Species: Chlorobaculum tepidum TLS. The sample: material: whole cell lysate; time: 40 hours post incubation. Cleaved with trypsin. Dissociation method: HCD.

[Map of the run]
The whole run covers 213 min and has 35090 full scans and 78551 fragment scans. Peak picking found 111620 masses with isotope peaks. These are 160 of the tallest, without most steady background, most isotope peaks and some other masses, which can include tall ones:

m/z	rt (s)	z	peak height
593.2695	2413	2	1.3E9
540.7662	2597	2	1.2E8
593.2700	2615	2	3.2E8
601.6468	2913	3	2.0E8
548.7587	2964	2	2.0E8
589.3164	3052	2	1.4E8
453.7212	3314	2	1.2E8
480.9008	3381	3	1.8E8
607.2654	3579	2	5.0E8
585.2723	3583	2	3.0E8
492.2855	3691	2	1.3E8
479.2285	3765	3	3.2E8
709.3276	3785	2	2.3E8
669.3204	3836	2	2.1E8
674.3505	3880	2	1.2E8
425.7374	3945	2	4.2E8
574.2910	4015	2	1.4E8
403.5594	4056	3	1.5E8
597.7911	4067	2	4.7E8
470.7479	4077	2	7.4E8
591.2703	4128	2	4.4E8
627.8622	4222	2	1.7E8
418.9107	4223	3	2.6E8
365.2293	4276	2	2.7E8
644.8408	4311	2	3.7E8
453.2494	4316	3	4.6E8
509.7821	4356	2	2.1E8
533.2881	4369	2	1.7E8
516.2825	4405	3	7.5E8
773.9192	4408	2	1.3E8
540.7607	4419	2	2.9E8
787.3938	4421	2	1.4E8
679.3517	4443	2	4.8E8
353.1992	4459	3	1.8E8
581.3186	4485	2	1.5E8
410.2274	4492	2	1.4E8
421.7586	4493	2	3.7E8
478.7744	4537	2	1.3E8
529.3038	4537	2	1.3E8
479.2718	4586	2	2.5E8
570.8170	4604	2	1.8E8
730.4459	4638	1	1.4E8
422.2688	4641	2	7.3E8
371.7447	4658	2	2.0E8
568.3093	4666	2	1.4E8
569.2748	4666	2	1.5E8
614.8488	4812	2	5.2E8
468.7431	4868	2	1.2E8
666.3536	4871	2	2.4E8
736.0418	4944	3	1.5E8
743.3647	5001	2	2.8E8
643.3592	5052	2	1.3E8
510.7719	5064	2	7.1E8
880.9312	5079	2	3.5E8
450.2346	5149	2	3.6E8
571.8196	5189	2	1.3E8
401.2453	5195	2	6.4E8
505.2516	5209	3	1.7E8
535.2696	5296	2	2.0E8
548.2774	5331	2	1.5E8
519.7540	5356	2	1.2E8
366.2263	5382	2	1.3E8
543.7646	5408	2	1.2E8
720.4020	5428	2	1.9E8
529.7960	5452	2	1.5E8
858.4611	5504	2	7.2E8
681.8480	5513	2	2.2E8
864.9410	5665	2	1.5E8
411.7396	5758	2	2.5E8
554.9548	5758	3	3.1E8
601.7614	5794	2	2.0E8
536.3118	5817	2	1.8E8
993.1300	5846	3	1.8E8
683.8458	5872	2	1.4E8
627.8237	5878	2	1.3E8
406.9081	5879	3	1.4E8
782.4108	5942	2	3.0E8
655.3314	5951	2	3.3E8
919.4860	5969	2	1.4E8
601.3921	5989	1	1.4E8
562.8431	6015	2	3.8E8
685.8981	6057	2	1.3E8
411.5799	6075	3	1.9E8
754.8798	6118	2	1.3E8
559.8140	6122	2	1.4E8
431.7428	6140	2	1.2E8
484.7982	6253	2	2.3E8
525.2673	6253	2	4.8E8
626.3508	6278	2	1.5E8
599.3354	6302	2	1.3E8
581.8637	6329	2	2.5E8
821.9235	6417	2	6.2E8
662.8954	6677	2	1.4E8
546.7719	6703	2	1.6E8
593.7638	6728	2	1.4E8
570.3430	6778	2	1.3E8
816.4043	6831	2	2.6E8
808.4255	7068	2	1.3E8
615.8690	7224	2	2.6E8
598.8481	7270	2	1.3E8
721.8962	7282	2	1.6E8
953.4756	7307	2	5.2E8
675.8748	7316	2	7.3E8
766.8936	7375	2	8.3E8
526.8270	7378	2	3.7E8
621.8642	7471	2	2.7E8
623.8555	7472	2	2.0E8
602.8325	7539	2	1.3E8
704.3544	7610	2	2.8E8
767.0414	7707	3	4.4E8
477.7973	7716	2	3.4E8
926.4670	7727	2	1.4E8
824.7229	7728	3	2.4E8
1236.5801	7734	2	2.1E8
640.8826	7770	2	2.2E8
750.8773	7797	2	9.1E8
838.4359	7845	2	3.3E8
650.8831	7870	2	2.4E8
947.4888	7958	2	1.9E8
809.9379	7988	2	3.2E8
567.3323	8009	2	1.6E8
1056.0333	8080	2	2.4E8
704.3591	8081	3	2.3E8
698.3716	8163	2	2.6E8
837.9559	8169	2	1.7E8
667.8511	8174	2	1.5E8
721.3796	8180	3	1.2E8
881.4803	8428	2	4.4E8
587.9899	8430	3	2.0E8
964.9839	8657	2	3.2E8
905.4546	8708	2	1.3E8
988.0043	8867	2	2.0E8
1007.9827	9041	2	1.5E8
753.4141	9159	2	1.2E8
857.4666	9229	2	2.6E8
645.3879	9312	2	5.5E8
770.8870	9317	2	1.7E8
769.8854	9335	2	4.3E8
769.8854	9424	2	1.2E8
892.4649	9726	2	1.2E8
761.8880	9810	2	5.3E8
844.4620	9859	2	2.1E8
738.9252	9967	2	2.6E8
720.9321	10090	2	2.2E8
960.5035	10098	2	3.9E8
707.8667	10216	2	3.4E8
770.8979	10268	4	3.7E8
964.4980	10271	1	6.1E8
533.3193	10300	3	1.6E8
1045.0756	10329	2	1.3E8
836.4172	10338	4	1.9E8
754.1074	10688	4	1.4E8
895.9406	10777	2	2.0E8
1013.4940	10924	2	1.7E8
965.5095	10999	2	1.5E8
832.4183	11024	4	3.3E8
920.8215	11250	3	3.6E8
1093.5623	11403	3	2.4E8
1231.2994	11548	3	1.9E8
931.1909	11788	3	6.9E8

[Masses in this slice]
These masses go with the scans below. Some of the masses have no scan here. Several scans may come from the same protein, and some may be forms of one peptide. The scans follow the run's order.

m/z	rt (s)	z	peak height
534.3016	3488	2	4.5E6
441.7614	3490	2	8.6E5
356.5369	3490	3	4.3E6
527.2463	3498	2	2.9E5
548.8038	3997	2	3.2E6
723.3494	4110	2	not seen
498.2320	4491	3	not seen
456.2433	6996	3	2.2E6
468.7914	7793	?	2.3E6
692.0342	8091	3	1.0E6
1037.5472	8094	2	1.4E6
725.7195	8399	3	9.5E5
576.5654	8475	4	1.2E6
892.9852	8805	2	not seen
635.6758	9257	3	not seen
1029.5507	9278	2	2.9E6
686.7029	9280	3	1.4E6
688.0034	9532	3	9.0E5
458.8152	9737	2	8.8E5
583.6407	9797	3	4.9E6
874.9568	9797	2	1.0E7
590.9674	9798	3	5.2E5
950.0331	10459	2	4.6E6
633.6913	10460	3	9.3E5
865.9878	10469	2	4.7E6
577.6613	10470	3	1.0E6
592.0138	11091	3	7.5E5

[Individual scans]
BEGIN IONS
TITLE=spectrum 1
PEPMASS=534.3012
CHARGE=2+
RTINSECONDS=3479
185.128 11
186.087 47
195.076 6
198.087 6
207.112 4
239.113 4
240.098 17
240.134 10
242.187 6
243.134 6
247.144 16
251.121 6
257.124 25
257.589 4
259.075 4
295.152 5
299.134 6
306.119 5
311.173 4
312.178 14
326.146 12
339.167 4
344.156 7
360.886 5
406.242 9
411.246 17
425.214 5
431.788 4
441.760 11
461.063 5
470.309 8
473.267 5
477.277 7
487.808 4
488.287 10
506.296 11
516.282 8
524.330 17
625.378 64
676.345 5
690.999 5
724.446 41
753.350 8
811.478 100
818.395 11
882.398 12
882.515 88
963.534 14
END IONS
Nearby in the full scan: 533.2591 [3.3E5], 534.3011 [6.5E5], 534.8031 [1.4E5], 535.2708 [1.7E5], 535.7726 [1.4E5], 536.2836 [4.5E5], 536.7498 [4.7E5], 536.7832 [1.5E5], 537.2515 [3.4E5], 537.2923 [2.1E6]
Leading candidate: NAASVTLVHR (99%)
What each peak is: 312.178 is y2; 411.246 is y3; 524.330 is y4; 625.378 is y5; 724.446 is y6; 811.478 is y7; 406.242 is y7 2+; 882.515 is y8; 441.760 is y8 2+; 477.277 is y9 2+; 186.087 is b2; 257.124 is b3; 344.156 is b4; 295.152 is y2-NH3; 239.113 is b3-H2O; 240.098 is b3-NH3; 326.146 is b4-H2O; 425.214 is b5-H2O

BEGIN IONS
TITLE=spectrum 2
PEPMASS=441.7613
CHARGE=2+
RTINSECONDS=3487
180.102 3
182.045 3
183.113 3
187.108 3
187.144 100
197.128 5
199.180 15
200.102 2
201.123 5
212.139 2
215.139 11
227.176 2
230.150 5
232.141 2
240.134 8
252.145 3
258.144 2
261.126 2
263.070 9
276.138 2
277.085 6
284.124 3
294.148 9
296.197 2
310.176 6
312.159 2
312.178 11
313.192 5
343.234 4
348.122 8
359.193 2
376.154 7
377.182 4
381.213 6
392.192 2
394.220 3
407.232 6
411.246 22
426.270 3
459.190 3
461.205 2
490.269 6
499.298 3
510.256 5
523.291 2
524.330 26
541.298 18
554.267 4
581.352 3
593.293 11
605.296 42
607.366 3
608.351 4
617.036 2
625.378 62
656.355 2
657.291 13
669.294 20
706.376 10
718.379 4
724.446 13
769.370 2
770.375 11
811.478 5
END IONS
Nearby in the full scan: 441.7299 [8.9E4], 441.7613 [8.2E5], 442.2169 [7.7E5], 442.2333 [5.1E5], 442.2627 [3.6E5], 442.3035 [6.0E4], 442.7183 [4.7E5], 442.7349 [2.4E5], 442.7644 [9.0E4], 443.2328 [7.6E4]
Against scan 1, this peptide measures about 185.08 Da lighter. Shared peaks include scan 1's y2, y3, y4, y5, y6 and y7.
Leading candidate: ASVTLVHR (99%)
What each peak is: 312.178 is y2; 411.246 is y3; 524.330 is y4; 625.378 is y5; 313.192 is y5 2+; 724.446 is y6; 811.478 is y7; 258.144 is b3; 359.193 is b4; 394.220 is y3-NH3; 607.366 is y5-H2O; 608.351 is y5-NH3; 240.134 is b3-H2O; 230.150 is a3

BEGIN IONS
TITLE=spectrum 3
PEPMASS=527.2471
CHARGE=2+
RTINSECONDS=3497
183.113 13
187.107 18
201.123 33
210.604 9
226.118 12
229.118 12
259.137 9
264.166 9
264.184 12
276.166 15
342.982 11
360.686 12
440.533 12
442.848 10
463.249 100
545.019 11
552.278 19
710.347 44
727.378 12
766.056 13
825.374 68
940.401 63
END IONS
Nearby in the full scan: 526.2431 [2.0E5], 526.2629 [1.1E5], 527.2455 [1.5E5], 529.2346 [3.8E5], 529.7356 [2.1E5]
Leading candidate: LDDGTFETR (99%)
What each peak is: 276.166 is y2; 552.278 is y4; 710.347 is y6; 825.374 is y7; 940.401 is y8; 229.118 is b2; 259.137 is y2-NH3; 201.123 is a2

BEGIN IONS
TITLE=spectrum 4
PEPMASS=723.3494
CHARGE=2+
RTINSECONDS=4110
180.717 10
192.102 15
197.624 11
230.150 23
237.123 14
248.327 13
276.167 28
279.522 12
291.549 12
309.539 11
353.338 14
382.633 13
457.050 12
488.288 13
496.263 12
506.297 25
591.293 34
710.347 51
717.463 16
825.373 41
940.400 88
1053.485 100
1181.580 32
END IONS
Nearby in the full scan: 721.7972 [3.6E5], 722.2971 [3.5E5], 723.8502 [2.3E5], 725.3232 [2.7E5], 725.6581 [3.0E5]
Compared with scan 3, this peptide measures about 392.20 Da heavier. Shared peaks include scan 3's y2, y6, y7 and y8.
Leading candidate: YTKLDDGTFETR (99%)
What each peak is: 276.167 is y2; 710.347 is y6; 825.373 is y7; 940.400 is y8; 1053.485 is y9; 1181.580 is y10; 591.293 is y10 2+; 506.297 is b4; 488.288 is b4-H2O; 237.123 is a2; 230.150 is int. TK

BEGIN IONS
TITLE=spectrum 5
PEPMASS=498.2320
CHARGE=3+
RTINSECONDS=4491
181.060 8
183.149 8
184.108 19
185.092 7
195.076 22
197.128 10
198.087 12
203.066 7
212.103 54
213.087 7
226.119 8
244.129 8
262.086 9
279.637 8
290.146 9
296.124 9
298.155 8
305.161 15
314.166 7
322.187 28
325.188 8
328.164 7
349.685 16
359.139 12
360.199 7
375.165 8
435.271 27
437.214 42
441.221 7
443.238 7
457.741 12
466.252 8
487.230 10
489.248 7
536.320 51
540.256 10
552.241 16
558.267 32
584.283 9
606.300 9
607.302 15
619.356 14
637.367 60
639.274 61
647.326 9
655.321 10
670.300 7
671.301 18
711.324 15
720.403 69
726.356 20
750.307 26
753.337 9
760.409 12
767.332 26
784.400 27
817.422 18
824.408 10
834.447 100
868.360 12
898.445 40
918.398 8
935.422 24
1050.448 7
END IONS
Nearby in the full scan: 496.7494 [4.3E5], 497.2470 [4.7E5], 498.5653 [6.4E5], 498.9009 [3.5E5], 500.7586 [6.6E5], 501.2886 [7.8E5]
Leading candidate: AGWKDPAQSDFDR (99%)
What each peak is: 290.146 is y2; 437.214 is y3; 552.241 is y4; 639.274 is y5; 767.332 is y6; 935.422 is y8; 1050.448 is y9; 711.324 is y12 2+; 443.238 is b4; 558.267 is b5; 279.637 is b5 2+; 655.321 is b6; 328.164 is b6 2+; 726.356 is b7; 750.307 is y6-NH3; 375.165 is y6-H2O 2+; 918.398 is y8-NH3; 540.256 is b5-H2O; 487.230 is int. GWKD

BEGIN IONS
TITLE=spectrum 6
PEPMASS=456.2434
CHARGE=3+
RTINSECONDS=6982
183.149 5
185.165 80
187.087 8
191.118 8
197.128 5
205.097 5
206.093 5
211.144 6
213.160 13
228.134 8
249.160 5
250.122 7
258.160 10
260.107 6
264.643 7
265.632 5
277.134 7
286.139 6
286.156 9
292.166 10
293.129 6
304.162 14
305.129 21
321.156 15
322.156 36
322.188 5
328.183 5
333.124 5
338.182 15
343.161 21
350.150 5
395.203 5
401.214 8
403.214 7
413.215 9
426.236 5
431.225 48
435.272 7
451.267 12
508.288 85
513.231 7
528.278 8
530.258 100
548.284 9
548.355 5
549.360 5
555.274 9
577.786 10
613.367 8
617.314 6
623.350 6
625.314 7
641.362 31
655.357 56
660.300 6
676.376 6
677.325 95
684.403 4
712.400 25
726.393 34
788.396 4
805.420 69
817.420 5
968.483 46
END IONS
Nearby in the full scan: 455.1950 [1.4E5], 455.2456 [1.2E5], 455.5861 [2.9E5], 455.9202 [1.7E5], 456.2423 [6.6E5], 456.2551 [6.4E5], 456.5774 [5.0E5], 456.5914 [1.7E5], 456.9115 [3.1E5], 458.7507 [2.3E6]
Leading candidate: LVWYKFPERE (99%)
What each peak is: 304.162 is y2; 530.258 is y4; 265.632 is y4 2+; 677.325 is y5; 805.420 is y6; 403.214 is y6 2+; 968.483 is y7; 577.786 is y8 2+; 213.160 is b2; 513.231 is y4-NH3; 660.300 is y5-NH3; 788.396 is y6-NH3; 185.165 is a2; 258.160 is int. VW-CO; 286.156 is int. VW; 292.166 is int. YK; 322.156 is int. WY-CO; 350.150 is int. WY; 625.314 is int. WYKF

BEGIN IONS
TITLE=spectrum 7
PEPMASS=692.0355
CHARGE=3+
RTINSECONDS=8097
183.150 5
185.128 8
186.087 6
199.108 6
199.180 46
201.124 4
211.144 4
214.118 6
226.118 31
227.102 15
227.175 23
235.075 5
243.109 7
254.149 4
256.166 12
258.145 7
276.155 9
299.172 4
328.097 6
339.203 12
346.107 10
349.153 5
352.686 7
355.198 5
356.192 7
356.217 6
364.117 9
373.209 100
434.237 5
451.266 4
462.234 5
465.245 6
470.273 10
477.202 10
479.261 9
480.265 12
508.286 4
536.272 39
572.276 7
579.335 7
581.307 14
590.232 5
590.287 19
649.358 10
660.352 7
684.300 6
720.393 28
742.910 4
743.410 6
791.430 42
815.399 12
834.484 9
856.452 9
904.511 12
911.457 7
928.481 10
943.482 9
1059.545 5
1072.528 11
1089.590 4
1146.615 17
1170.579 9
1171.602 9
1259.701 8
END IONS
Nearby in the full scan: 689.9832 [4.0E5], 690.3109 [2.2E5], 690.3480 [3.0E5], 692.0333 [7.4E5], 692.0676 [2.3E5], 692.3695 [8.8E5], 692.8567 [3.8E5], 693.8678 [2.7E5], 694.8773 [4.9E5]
Leading candidate: IIESM[+15.9949]PQLGGQLAALYPEK (99%)
What each peak is: 276.155 is y2; 373.209 is y3; 536.272 is y4; 649.358 is y5; 720.393 is y6; 791.430 is y7; 904.511 is y8; 1089.590 is y10; 1146.615 is y11; 1259.701 is y12; 742.910 is y14 2+; 227.175 is b2; 356.217 is b3; 590.287 is b5; 815.399 is b7; 928.481 is b8; 1170.579 is b11; 258.145 is y2-H2O; 355.198 is y3-H2O; 572.276 is b5-H2O; 911.457 is b8-NH3; 199.180 is a2; 185.128 is int. LA; 186.087 is int. GQ; 199.108 is int. PE-CO; 226.118 is int. PQ; 227.102 is int. PE; 235.075 is int. SM[+15.9949]; 243.109 is int. GGQ; 256.166 is int. LAA; 299.172 is int. QLG; 339.203 is int. PQL; 346.107 is int. ESM[+15.9949]-H2O; 356.192 is int. QLGG; 364.117 is int. ESM[+15.9949]; 477.202 is int. IESM[+15.9949]; 581.307 is int. PQLGGQ; 743.410 is y14 2+ isotope

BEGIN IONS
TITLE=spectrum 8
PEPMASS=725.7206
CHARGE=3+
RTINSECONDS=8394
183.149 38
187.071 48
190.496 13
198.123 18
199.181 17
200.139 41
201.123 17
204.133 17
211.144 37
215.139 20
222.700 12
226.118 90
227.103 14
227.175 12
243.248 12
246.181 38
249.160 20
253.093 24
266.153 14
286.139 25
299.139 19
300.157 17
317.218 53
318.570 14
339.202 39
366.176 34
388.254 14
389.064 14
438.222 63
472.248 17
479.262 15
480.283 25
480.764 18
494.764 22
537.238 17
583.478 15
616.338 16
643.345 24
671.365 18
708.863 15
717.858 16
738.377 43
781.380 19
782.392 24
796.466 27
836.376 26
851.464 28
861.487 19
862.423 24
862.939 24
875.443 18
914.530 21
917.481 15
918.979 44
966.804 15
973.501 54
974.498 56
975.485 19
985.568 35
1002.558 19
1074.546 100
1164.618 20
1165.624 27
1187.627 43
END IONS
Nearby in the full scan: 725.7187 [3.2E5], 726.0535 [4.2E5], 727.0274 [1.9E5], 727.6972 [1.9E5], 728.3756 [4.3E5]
Leading candidate: LPQLGNIDHLTGSSVYYAVK (99%)
What each peak is: 246.181 is y2; 317.218 is y3; 480.283 is y4; 643.345 is y5; 973.501 is y9; 1074.546 is y10; 1187.627 is y11; 918.979 is y17 2+; 211.144 is b2; 339.202 is b3; 851.464 is b8; 494.764 is b9 2+; 974.498 is y18-NH3 2+; 708.863 is b14-NH3 2+; 183.149 is a2; 366.176 is int. IDH; 479.262 is int. IDHL

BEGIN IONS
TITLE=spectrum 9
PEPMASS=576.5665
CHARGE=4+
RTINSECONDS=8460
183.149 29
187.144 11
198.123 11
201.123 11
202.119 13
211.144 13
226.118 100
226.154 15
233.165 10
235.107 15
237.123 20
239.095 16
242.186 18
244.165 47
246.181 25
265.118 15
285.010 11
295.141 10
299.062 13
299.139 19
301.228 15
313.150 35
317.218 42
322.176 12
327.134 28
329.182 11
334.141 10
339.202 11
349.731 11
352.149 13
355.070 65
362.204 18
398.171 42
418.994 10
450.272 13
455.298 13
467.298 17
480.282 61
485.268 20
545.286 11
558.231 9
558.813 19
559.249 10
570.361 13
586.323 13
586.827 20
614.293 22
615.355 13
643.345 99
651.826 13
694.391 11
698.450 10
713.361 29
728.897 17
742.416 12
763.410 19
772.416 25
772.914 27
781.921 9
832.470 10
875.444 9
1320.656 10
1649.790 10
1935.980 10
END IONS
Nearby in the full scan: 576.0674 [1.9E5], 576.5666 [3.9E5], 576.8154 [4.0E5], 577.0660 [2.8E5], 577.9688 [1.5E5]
Against scan 8, the neutral mass is about 128.10 Da heavier. The peaks in common include scan 8's y2, y3, y4 and y5. Moved by the same mass, divided by the ion's charge: that scan's b3 to 467.298 (b4 here), b9 2+ to 558.813 (b10 2+ here).
Leading candidate: KLPQLGNIDHLTGSSVYYAVK (99%)
What each peak is: 246.181 is y2; 317.218 is y3; 480.282 is y4; 643.345 is y5; 322.176 is y5 2+; 742.416 is y6; 242.186 is b2; 467.298 is b4; 558.813 is b10 2+; 615.355 is b11 2+; 694.391 is b13 2+; 450.272 is b4-NH3; 728.897 is b14-H2O 2+; 772.416 is b15-H2O 2+; 772.914 is b15-NH3 2+; 339.202 is int. LPQ; 398.171 is int. YYA

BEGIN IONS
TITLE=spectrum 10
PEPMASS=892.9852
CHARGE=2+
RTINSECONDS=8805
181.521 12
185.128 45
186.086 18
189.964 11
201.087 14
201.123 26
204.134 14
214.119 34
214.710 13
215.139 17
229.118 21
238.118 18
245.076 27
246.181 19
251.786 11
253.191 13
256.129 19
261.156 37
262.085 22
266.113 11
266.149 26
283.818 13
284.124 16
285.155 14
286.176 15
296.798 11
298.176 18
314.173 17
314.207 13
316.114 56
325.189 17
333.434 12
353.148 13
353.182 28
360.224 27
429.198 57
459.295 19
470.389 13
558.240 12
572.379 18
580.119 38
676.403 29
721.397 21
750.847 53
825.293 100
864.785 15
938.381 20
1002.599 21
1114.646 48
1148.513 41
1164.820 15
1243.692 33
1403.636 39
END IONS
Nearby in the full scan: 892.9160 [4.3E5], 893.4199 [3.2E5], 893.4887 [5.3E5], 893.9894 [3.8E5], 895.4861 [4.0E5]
Leading candidate: no confident match

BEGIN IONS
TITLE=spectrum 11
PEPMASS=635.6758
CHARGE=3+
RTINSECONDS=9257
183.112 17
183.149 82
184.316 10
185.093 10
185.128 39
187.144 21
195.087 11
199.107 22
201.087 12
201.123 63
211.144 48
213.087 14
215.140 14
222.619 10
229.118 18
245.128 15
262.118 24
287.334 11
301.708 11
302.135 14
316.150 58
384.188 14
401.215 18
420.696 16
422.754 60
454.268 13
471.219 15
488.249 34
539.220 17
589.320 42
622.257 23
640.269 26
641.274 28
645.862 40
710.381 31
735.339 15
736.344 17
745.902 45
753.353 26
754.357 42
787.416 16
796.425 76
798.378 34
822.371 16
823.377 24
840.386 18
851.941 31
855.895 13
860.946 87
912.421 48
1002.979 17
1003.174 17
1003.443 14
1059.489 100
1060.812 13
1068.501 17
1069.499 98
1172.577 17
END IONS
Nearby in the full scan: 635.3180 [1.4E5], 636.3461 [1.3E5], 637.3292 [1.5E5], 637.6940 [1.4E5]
Leading candidate: ALETAEIFADTLGIERR (90%)
What each peak is: 422.754 is y7 2+; 589.320 is y10 2+; 645.862 is y11 2+; 710.381 is y12 2+; 745.902 is y13 2+; 796.425 is y14 2+; 860.946 is y15 2+; 185.128 is b2; 787.416 is y14-H2O 2+; 851.941 is y15-H2O 2+; 302.135 is int. ETA

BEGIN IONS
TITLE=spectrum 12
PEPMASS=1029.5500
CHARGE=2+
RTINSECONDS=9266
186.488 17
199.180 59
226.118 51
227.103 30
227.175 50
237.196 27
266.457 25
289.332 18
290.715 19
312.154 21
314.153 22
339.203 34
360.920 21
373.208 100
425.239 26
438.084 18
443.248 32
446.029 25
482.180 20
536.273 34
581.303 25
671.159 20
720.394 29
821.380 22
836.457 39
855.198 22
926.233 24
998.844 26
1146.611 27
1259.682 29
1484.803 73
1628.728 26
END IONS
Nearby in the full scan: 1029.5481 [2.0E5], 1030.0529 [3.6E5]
Relative to scan 7, this peptide measures about 16.00 Da lighter. The peaks in common include that scan's b2, y3, y4, y6, y11 and y12.
Leading candidate: IIESMPQLGGQLAALYPEK (90%)
What each peak is: 373.208 is y3; 536.273 is y4; 720.394 is y6; 1146.611 is y11; 1259.682 is y12; 1484.803 is y14; 227.175 is b2; 443.248 is b4; 425.239 is b4-H2O; 199.180 is a2; 226.118 is int. PQ; 227.103 is int. PE; 339.203 is int. PQL; 581.303 is int. PQLGGQ

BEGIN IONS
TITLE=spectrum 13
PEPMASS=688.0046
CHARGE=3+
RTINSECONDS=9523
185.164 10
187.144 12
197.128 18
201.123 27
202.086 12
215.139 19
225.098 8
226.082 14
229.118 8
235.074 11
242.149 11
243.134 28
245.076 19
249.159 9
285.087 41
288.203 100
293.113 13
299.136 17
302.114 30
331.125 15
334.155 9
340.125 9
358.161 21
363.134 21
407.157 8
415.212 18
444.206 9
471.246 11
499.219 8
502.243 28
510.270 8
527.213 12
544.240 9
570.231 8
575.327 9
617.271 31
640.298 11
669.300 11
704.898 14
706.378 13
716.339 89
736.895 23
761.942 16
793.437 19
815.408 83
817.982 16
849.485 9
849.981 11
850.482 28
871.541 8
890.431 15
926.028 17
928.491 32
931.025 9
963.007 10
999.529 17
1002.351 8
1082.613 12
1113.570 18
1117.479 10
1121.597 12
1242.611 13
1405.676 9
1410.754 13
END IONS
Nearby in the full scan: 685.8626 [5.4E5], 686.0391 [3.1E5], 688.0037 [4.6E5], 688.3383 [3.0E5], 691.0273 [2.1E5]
Leading candidate: WDLELYENALVVDSHMK (99%)
What each peak is: 415.212 is y3; 502.243 is y4; 617.271 is y5; 716.339 is y6; 815.408 is y7; 928.491 is y8; 999.529 is y9; 1113.570 is y10; 1242.611 is y11; 1405.676 is y12; 302.114 is b2; 544.240 is b4; 1117.479 is b9-NH3; 340.125 is int. DSH; 358.161 is int. DLE; 407.157 is int. YEN; 471.246 is int. DLEL

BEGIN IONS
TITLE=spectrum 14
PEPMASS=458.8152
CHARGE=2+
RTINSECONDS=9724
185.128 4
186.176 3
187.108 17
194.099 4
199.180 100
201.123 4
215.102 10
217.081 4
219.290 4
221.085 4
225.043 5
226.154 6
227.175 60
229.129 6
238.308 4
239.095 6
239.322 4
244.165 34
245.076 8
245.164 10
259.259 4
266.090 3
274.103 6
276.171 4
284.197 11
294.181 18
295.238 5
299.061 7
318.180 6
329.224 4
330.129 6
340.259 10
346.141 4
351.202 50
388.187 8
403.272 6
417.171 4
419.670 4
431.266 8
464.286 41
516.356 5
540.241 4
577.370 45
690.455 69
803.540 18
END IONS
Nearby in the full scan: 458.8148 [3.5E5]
Leading candidate: LLILIGFK (99%)
What each peak is: 294.181 is y2; 351.202 is y3; 464.286 is y4; 577.370 is y5; 690.455 is y6; 803.540 is y7; 227.175 is b2; 340.259 is b3; 276.171 is y2-H2O; 199.180 is a2; 284.197 is int. LIG; 318.180 is int. IGF; 431.266 is int. LIGF

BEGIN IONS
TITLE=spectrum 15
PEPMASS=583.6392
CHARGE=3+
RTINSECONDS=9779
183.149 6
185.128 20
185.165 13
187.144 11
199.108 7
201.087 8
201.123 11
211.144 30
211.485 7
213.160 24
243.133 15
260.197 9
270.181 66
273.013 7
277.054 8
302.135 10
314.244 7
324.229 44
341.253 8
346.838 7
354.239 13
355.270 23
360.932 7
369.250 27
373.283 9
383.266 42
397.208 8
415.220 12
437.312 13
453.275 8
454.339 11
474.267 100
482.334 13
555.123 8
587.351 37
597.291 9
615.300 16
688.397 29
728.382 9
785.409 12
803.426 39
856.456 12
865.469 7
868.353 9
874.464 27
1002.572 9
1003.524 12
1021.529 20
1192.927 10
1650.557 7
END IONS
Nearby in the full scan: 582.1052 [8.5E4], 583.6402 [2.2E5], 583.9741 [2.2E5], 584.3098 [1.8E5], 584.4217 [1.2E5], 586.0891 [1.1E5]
Leading candidate: ALETAEIFADTLGIER (99%)
What each peak is: 474.267 is y4; 587.351 is y5; 688.397 is y6; 803.426 is y7; 874.464 is y8; 1021.529 is y9; 185.128 is b2; 415.220 is b4; 615.300 is b6; 728.382 is b7; 785.409 is y7-H2O; 856.456 is y8-H2O; 1003.524 is y9-H2O; 397.208 is b4-H2O; 597.291 is b6-H2O; 201.087 is int. AE; 243.133 is int. LE; 302.135 is int. ETA

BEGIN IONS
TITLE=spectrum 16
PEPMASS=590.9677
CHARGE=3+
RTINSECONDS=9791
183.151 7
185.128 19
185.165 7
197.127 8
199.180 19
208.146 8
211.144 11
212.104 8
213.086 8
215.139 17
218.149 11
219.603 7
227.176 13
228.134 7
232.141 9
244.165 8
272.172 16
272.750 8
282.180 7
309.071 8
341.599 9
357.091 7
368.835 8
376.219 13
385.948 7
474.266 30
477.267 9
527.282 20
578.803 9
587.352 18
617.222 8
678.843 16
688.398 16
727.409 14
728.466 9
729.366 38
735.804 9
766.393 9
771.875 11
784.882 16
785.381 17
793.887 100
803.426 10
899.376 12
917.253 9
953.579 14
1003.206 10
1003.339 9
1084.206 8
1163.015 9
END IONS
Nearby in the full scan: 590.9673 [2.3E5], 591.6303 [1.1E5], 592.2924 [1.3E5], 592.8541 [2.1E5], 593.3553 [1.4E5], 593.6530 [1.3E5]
Leading candidate: ALETAEIFADTLGIER with a sodium ion in place of a proton (+21.982 Da); the site is not settled (40%); else other (60%)
What each peak is: 474.266 is y4; 587.352 is y5; 688.398 is y6; 803.426 is y7; 678.843 is y12 2+; 729.366 is y13 2+; 793.887 is y14 2+; 185.128 is b2; 784.882 is y14-H2O 2+; 785.381 is y14-NH3 2+; 197.127 is int. TL-H2O; 215.139 is int. TL

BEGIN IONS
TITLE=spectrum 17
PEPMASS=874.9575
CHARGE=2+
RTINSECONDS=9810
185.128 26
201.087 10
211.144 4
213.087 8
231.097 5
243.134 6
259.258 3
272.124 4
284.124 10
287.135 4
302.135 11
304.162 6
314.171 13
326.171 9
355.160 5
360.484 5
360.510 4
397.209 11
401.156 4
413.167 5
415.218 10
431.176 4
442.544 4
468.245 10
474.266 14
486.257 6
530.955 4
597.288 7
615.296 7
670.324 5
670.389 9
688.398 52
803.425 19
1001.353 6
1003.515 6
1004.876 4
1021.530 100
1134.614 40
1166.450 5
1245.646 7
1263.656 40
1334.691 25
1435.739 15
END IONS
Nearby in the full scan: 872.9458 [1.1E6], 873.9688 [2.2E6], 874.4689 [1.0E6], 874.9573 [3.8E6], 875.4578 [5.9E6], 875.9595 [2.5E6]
Same neutral mass as scan 15, in a different charge state. The peaks in common include scan 15's b2, b4, b6, y4, y6, y7 and y9.
Leading candidate: ALETAEIFADTLGIER (99%)
What each peak is: 304.162 is y2; 474.266 is y4; 688.398 is y6; 803.425 is y7; 1021.530 is y9; 1134.614 is y10; 1263.656 is y11; 1334.691 is y12; 1435.739 is y13; 185.128 is b2; 314.171 is b3; 415.218 is b4; 486.257 is b5; 615.296 is b6; 287.135 is y2-NH3; 670.389 is y6-H2O; 1003.515 is y9-H2O; 1245.646 is y11-H2O; 397.209 is b4-H2O; 468.245 is b5-H2O; 597.288 is b6-H2O; 201.087 is int. AE; 213.087 is int. ET-H2O; 231.097 is int. ET; 243.134 is int. LE; 284.124 is int. ETA-H2O; 302.135 is int. ETA; 431.176 is int. ETAE

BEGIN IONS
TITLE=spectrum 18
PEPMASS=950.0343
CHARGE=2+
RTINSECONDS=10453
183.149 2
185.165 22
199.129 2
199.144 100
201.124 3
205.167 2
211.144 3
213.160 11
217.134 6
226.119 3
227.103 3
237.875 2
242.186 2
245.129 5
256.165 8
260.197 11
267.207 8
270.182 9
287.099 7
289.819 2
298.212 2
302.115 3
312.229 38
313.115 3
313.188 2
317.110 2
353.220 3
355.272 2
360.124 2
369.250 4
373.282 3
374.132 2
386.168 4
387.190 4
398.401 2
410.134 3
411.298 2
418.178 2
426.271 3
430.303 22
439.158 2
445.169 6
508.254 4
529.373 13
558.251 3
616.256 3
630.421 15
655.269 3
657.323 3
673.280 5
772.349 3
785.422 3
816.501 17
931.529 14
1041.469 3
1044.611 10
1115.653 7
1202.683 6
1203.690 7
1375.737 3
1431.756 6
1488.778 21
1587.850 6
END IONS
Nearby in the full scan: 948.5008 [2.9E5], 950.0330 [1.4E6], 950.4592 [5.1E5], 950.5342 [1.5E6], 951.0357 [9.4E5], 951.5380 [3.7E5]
Leading candidate: VVIVGGGDSALDWTVGLIK (99%)
What each peak is: 260.197 is y2; 373.282 is y3; 430.303 is y4; 529.373 is y5; 630.421 is y6; 816.501 is y7; 931.529 is y8; 1044.611 is y9; 1115.653 is y10; 1202.683 is y11; 1431.756 is y14; 1488.778 is y15; 1587.850 is y16; 199.144 is b2; 312.229 is b3; 411.298 is b4; 242.186 is y2-H2O; 355.272 is y3-H2O; 785.422 is y16-H2O 2+; 185.165 is int. VI-CO; 201.124 is int. TV; 213.160 is int. VI; 270.182 is int. IVG; 287.099 is int. GGGD; 302.115 is int. DW; 317.110 is int. GGDS; 369.250 is int. VIVG; 387.190 is int. DSAL; 1203.690 is y11 isotope

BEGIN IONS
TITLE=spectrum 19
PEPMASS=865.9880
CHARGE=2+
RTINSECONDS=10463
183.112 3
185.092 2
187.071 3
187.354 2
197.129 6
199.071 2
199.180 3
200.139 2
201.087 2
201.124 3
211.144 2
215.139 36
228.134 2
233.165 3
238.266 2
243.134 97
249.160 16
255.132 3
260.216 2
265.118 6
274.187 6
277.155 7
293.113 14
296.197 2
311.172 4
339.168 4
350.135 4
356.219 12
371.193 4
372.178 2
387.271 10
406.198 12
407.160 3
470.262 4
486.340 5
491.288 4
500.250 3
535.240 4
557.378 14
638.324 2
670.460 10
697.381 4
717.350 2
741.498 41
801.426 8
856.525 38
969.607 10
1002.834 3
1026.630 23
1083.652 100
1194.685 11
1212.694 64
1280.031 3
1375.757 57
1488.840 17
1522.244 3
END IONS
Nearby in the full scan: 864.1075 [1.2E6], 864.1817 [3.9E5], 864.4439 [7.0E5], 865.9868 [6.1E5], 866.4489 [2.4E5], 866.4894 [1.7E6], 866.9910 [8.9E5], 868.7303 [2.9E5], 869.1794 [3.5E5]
Leading candidate: IEIYEGGIDALAVIVR (99%)
What each peak is: 274.187 is y2; 387.271 is y3; 486.340 is y4; 557.378 is y5; 670.460 is y6; 741.498 is y7; 856.525 is y8; 969.607 is y9; 1026.630 is y10; 1083.652 is y11; 1212.694 is y12; 1375.757 is y13; 1488.840 is y14; 243.134 is b2; 356.219 is b3; 1194.685 is y12-H2O; 215.139 is a2; 187.071 is int. EG; 228.134 is int. GGI; 249.160 is int. IY-CO; 265.118 is int. YE-CO; 277.155 is int. IY; 293.113 is int. YE; 350.135 is int. YEG; 371.193 is int. DALA; 406.198 is int. EIY; 535.240 is int. EIYE

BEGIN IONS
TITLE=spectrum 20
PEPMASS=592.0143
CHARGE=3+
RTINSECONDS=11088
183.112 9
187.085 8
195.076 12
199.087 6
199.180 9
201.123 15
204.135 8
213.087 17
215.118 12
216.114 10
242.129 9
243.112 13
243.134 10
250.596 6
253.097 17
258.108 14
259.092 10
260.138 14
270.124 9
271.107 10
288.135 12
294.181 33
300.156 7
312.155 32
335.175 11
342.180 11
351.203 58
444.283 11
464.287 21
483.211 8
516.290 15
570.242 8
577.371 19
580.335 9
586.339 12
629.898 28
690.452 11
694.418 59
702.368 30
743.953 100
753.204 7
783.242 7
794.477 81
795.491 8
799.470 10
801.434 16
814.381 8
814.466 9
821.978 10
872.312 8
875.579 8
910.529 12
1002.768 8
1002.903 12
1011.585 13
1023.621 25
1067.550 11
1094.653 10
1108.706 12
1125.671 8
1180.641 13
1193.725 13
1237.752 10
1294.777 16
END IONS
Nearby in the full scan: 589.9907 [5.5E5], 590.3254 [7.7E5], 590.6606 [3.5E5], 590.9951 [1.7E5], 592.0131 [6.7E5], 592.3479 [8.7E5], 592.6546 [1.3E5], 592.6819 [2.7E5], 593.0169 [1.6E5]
Against scan 14, the neutral mass is about 857.41 Da heavier. Recurring here: that scan's y2, y3, y4, y5 and y6.
Leading candidate: WTVEADRLLILIGFK (99%)
What each peak is: 294.181 is y2; 351.203 is y3; 464.287 is y4; 577.371 is y5; 690.452 is y6; 629.898 is y11 2+; 694.418 is y12 2+; 743.953 is y13 2+; 794.477 is y14 2+; 288.135 is b2; 814.466 is b14 2+; 270.124 is b2-H2O; 1067.550 is b9-NH3; 1180.641 is b10-NH3; 260.138 is a2; 586.339 is precursor-NH3 3+; 183.112 is int. TV-H2O; 201.123 is int. TV; 300.156 is int. VEA

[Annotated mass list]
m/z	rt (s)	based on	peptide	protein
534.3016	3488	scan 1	NAASVTLVHR	CT1512
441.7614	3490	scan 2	ASVTLVHR	CT1512
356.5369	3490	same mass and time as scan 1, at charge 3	NAASVTLVHR	CT1512
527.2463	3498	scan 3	LDDGTFETR	CT1512
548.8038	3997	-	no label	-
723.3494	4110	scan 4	YTKLDDGTFETR	CT1512
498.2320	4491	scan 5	AGWKDPAQSDFDR	sixA
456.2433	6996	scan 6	LVWYKFPERE	sixA
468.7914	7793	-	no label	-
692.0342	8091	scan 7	IIESM[+15.9949]PQLGGQLAALYPEK	CT1512
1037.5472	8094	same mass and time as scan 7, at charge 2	IIESM[+15.9949]PQLGGQLAALYPEK	CT1512
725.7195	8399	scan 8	LPQLGNIDHLTGSSVYYAVK	CT1512
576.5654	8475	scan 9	KLPQLGNIDHLTGSSVYYAVK	CT1512
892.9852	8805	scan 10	no label	-
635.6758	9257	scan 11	ALETAEIFADTLGIERR	sixA
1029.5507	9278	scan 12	IIESMPQLGGQLAALYPEK	CT1512
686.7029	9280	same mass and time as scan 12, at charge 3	IIESMPQLGGQLAALYPEK	CT1512
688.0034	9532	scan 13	WDLELYENALVVDSHMK	CT1512
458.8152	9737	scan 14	LLILIGFK	CT1512
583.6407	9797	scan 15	ALETAEIFADTLGIER	sixA
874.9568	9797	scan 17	ALETAEIFADTLGIER	sixA
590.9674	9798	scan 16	ALETAEIFADTLGIER with a sodium ion in place of a proton (+21.982 Da) (unlocalised) (only a guess)	sixA, if the peptide is right
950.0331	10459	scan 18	VVIVGGGDSALDWTVGLIK	CT1512
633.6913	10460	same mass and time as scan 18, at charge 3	VVIVGGGDSALDWTVGLIK	CT1512
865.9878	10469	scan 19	IEIYEGGIDALAVIVR	sixA
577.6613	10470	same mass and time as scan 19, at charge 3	IEIYEGGIDALAVIVR	sixA
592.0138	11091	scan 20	WTVEADRLLILIGFK	CT1512

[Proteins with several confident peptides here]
- Scans 1, 2, 3, 4, 7, 8, 9, 12, 13, 14, 18 and 20: 11 peptides of Ferredoxin--NADP reductase (CT1512, Q8KCB2). These scans cover residues 42-60, 100-111, 136-156, 166-194, 248-262 and 271-287 of its 360 residues.
- Scans 5, 6, 11, 15, 17 and 19: 5 peptides of Phosphohistidine phosphatase SixA (sixA, Q8KG77). These scans cover residues 12-24, 59-75, 81-96 and 154-163 of its 163 residues. Scan 16 may belong here too.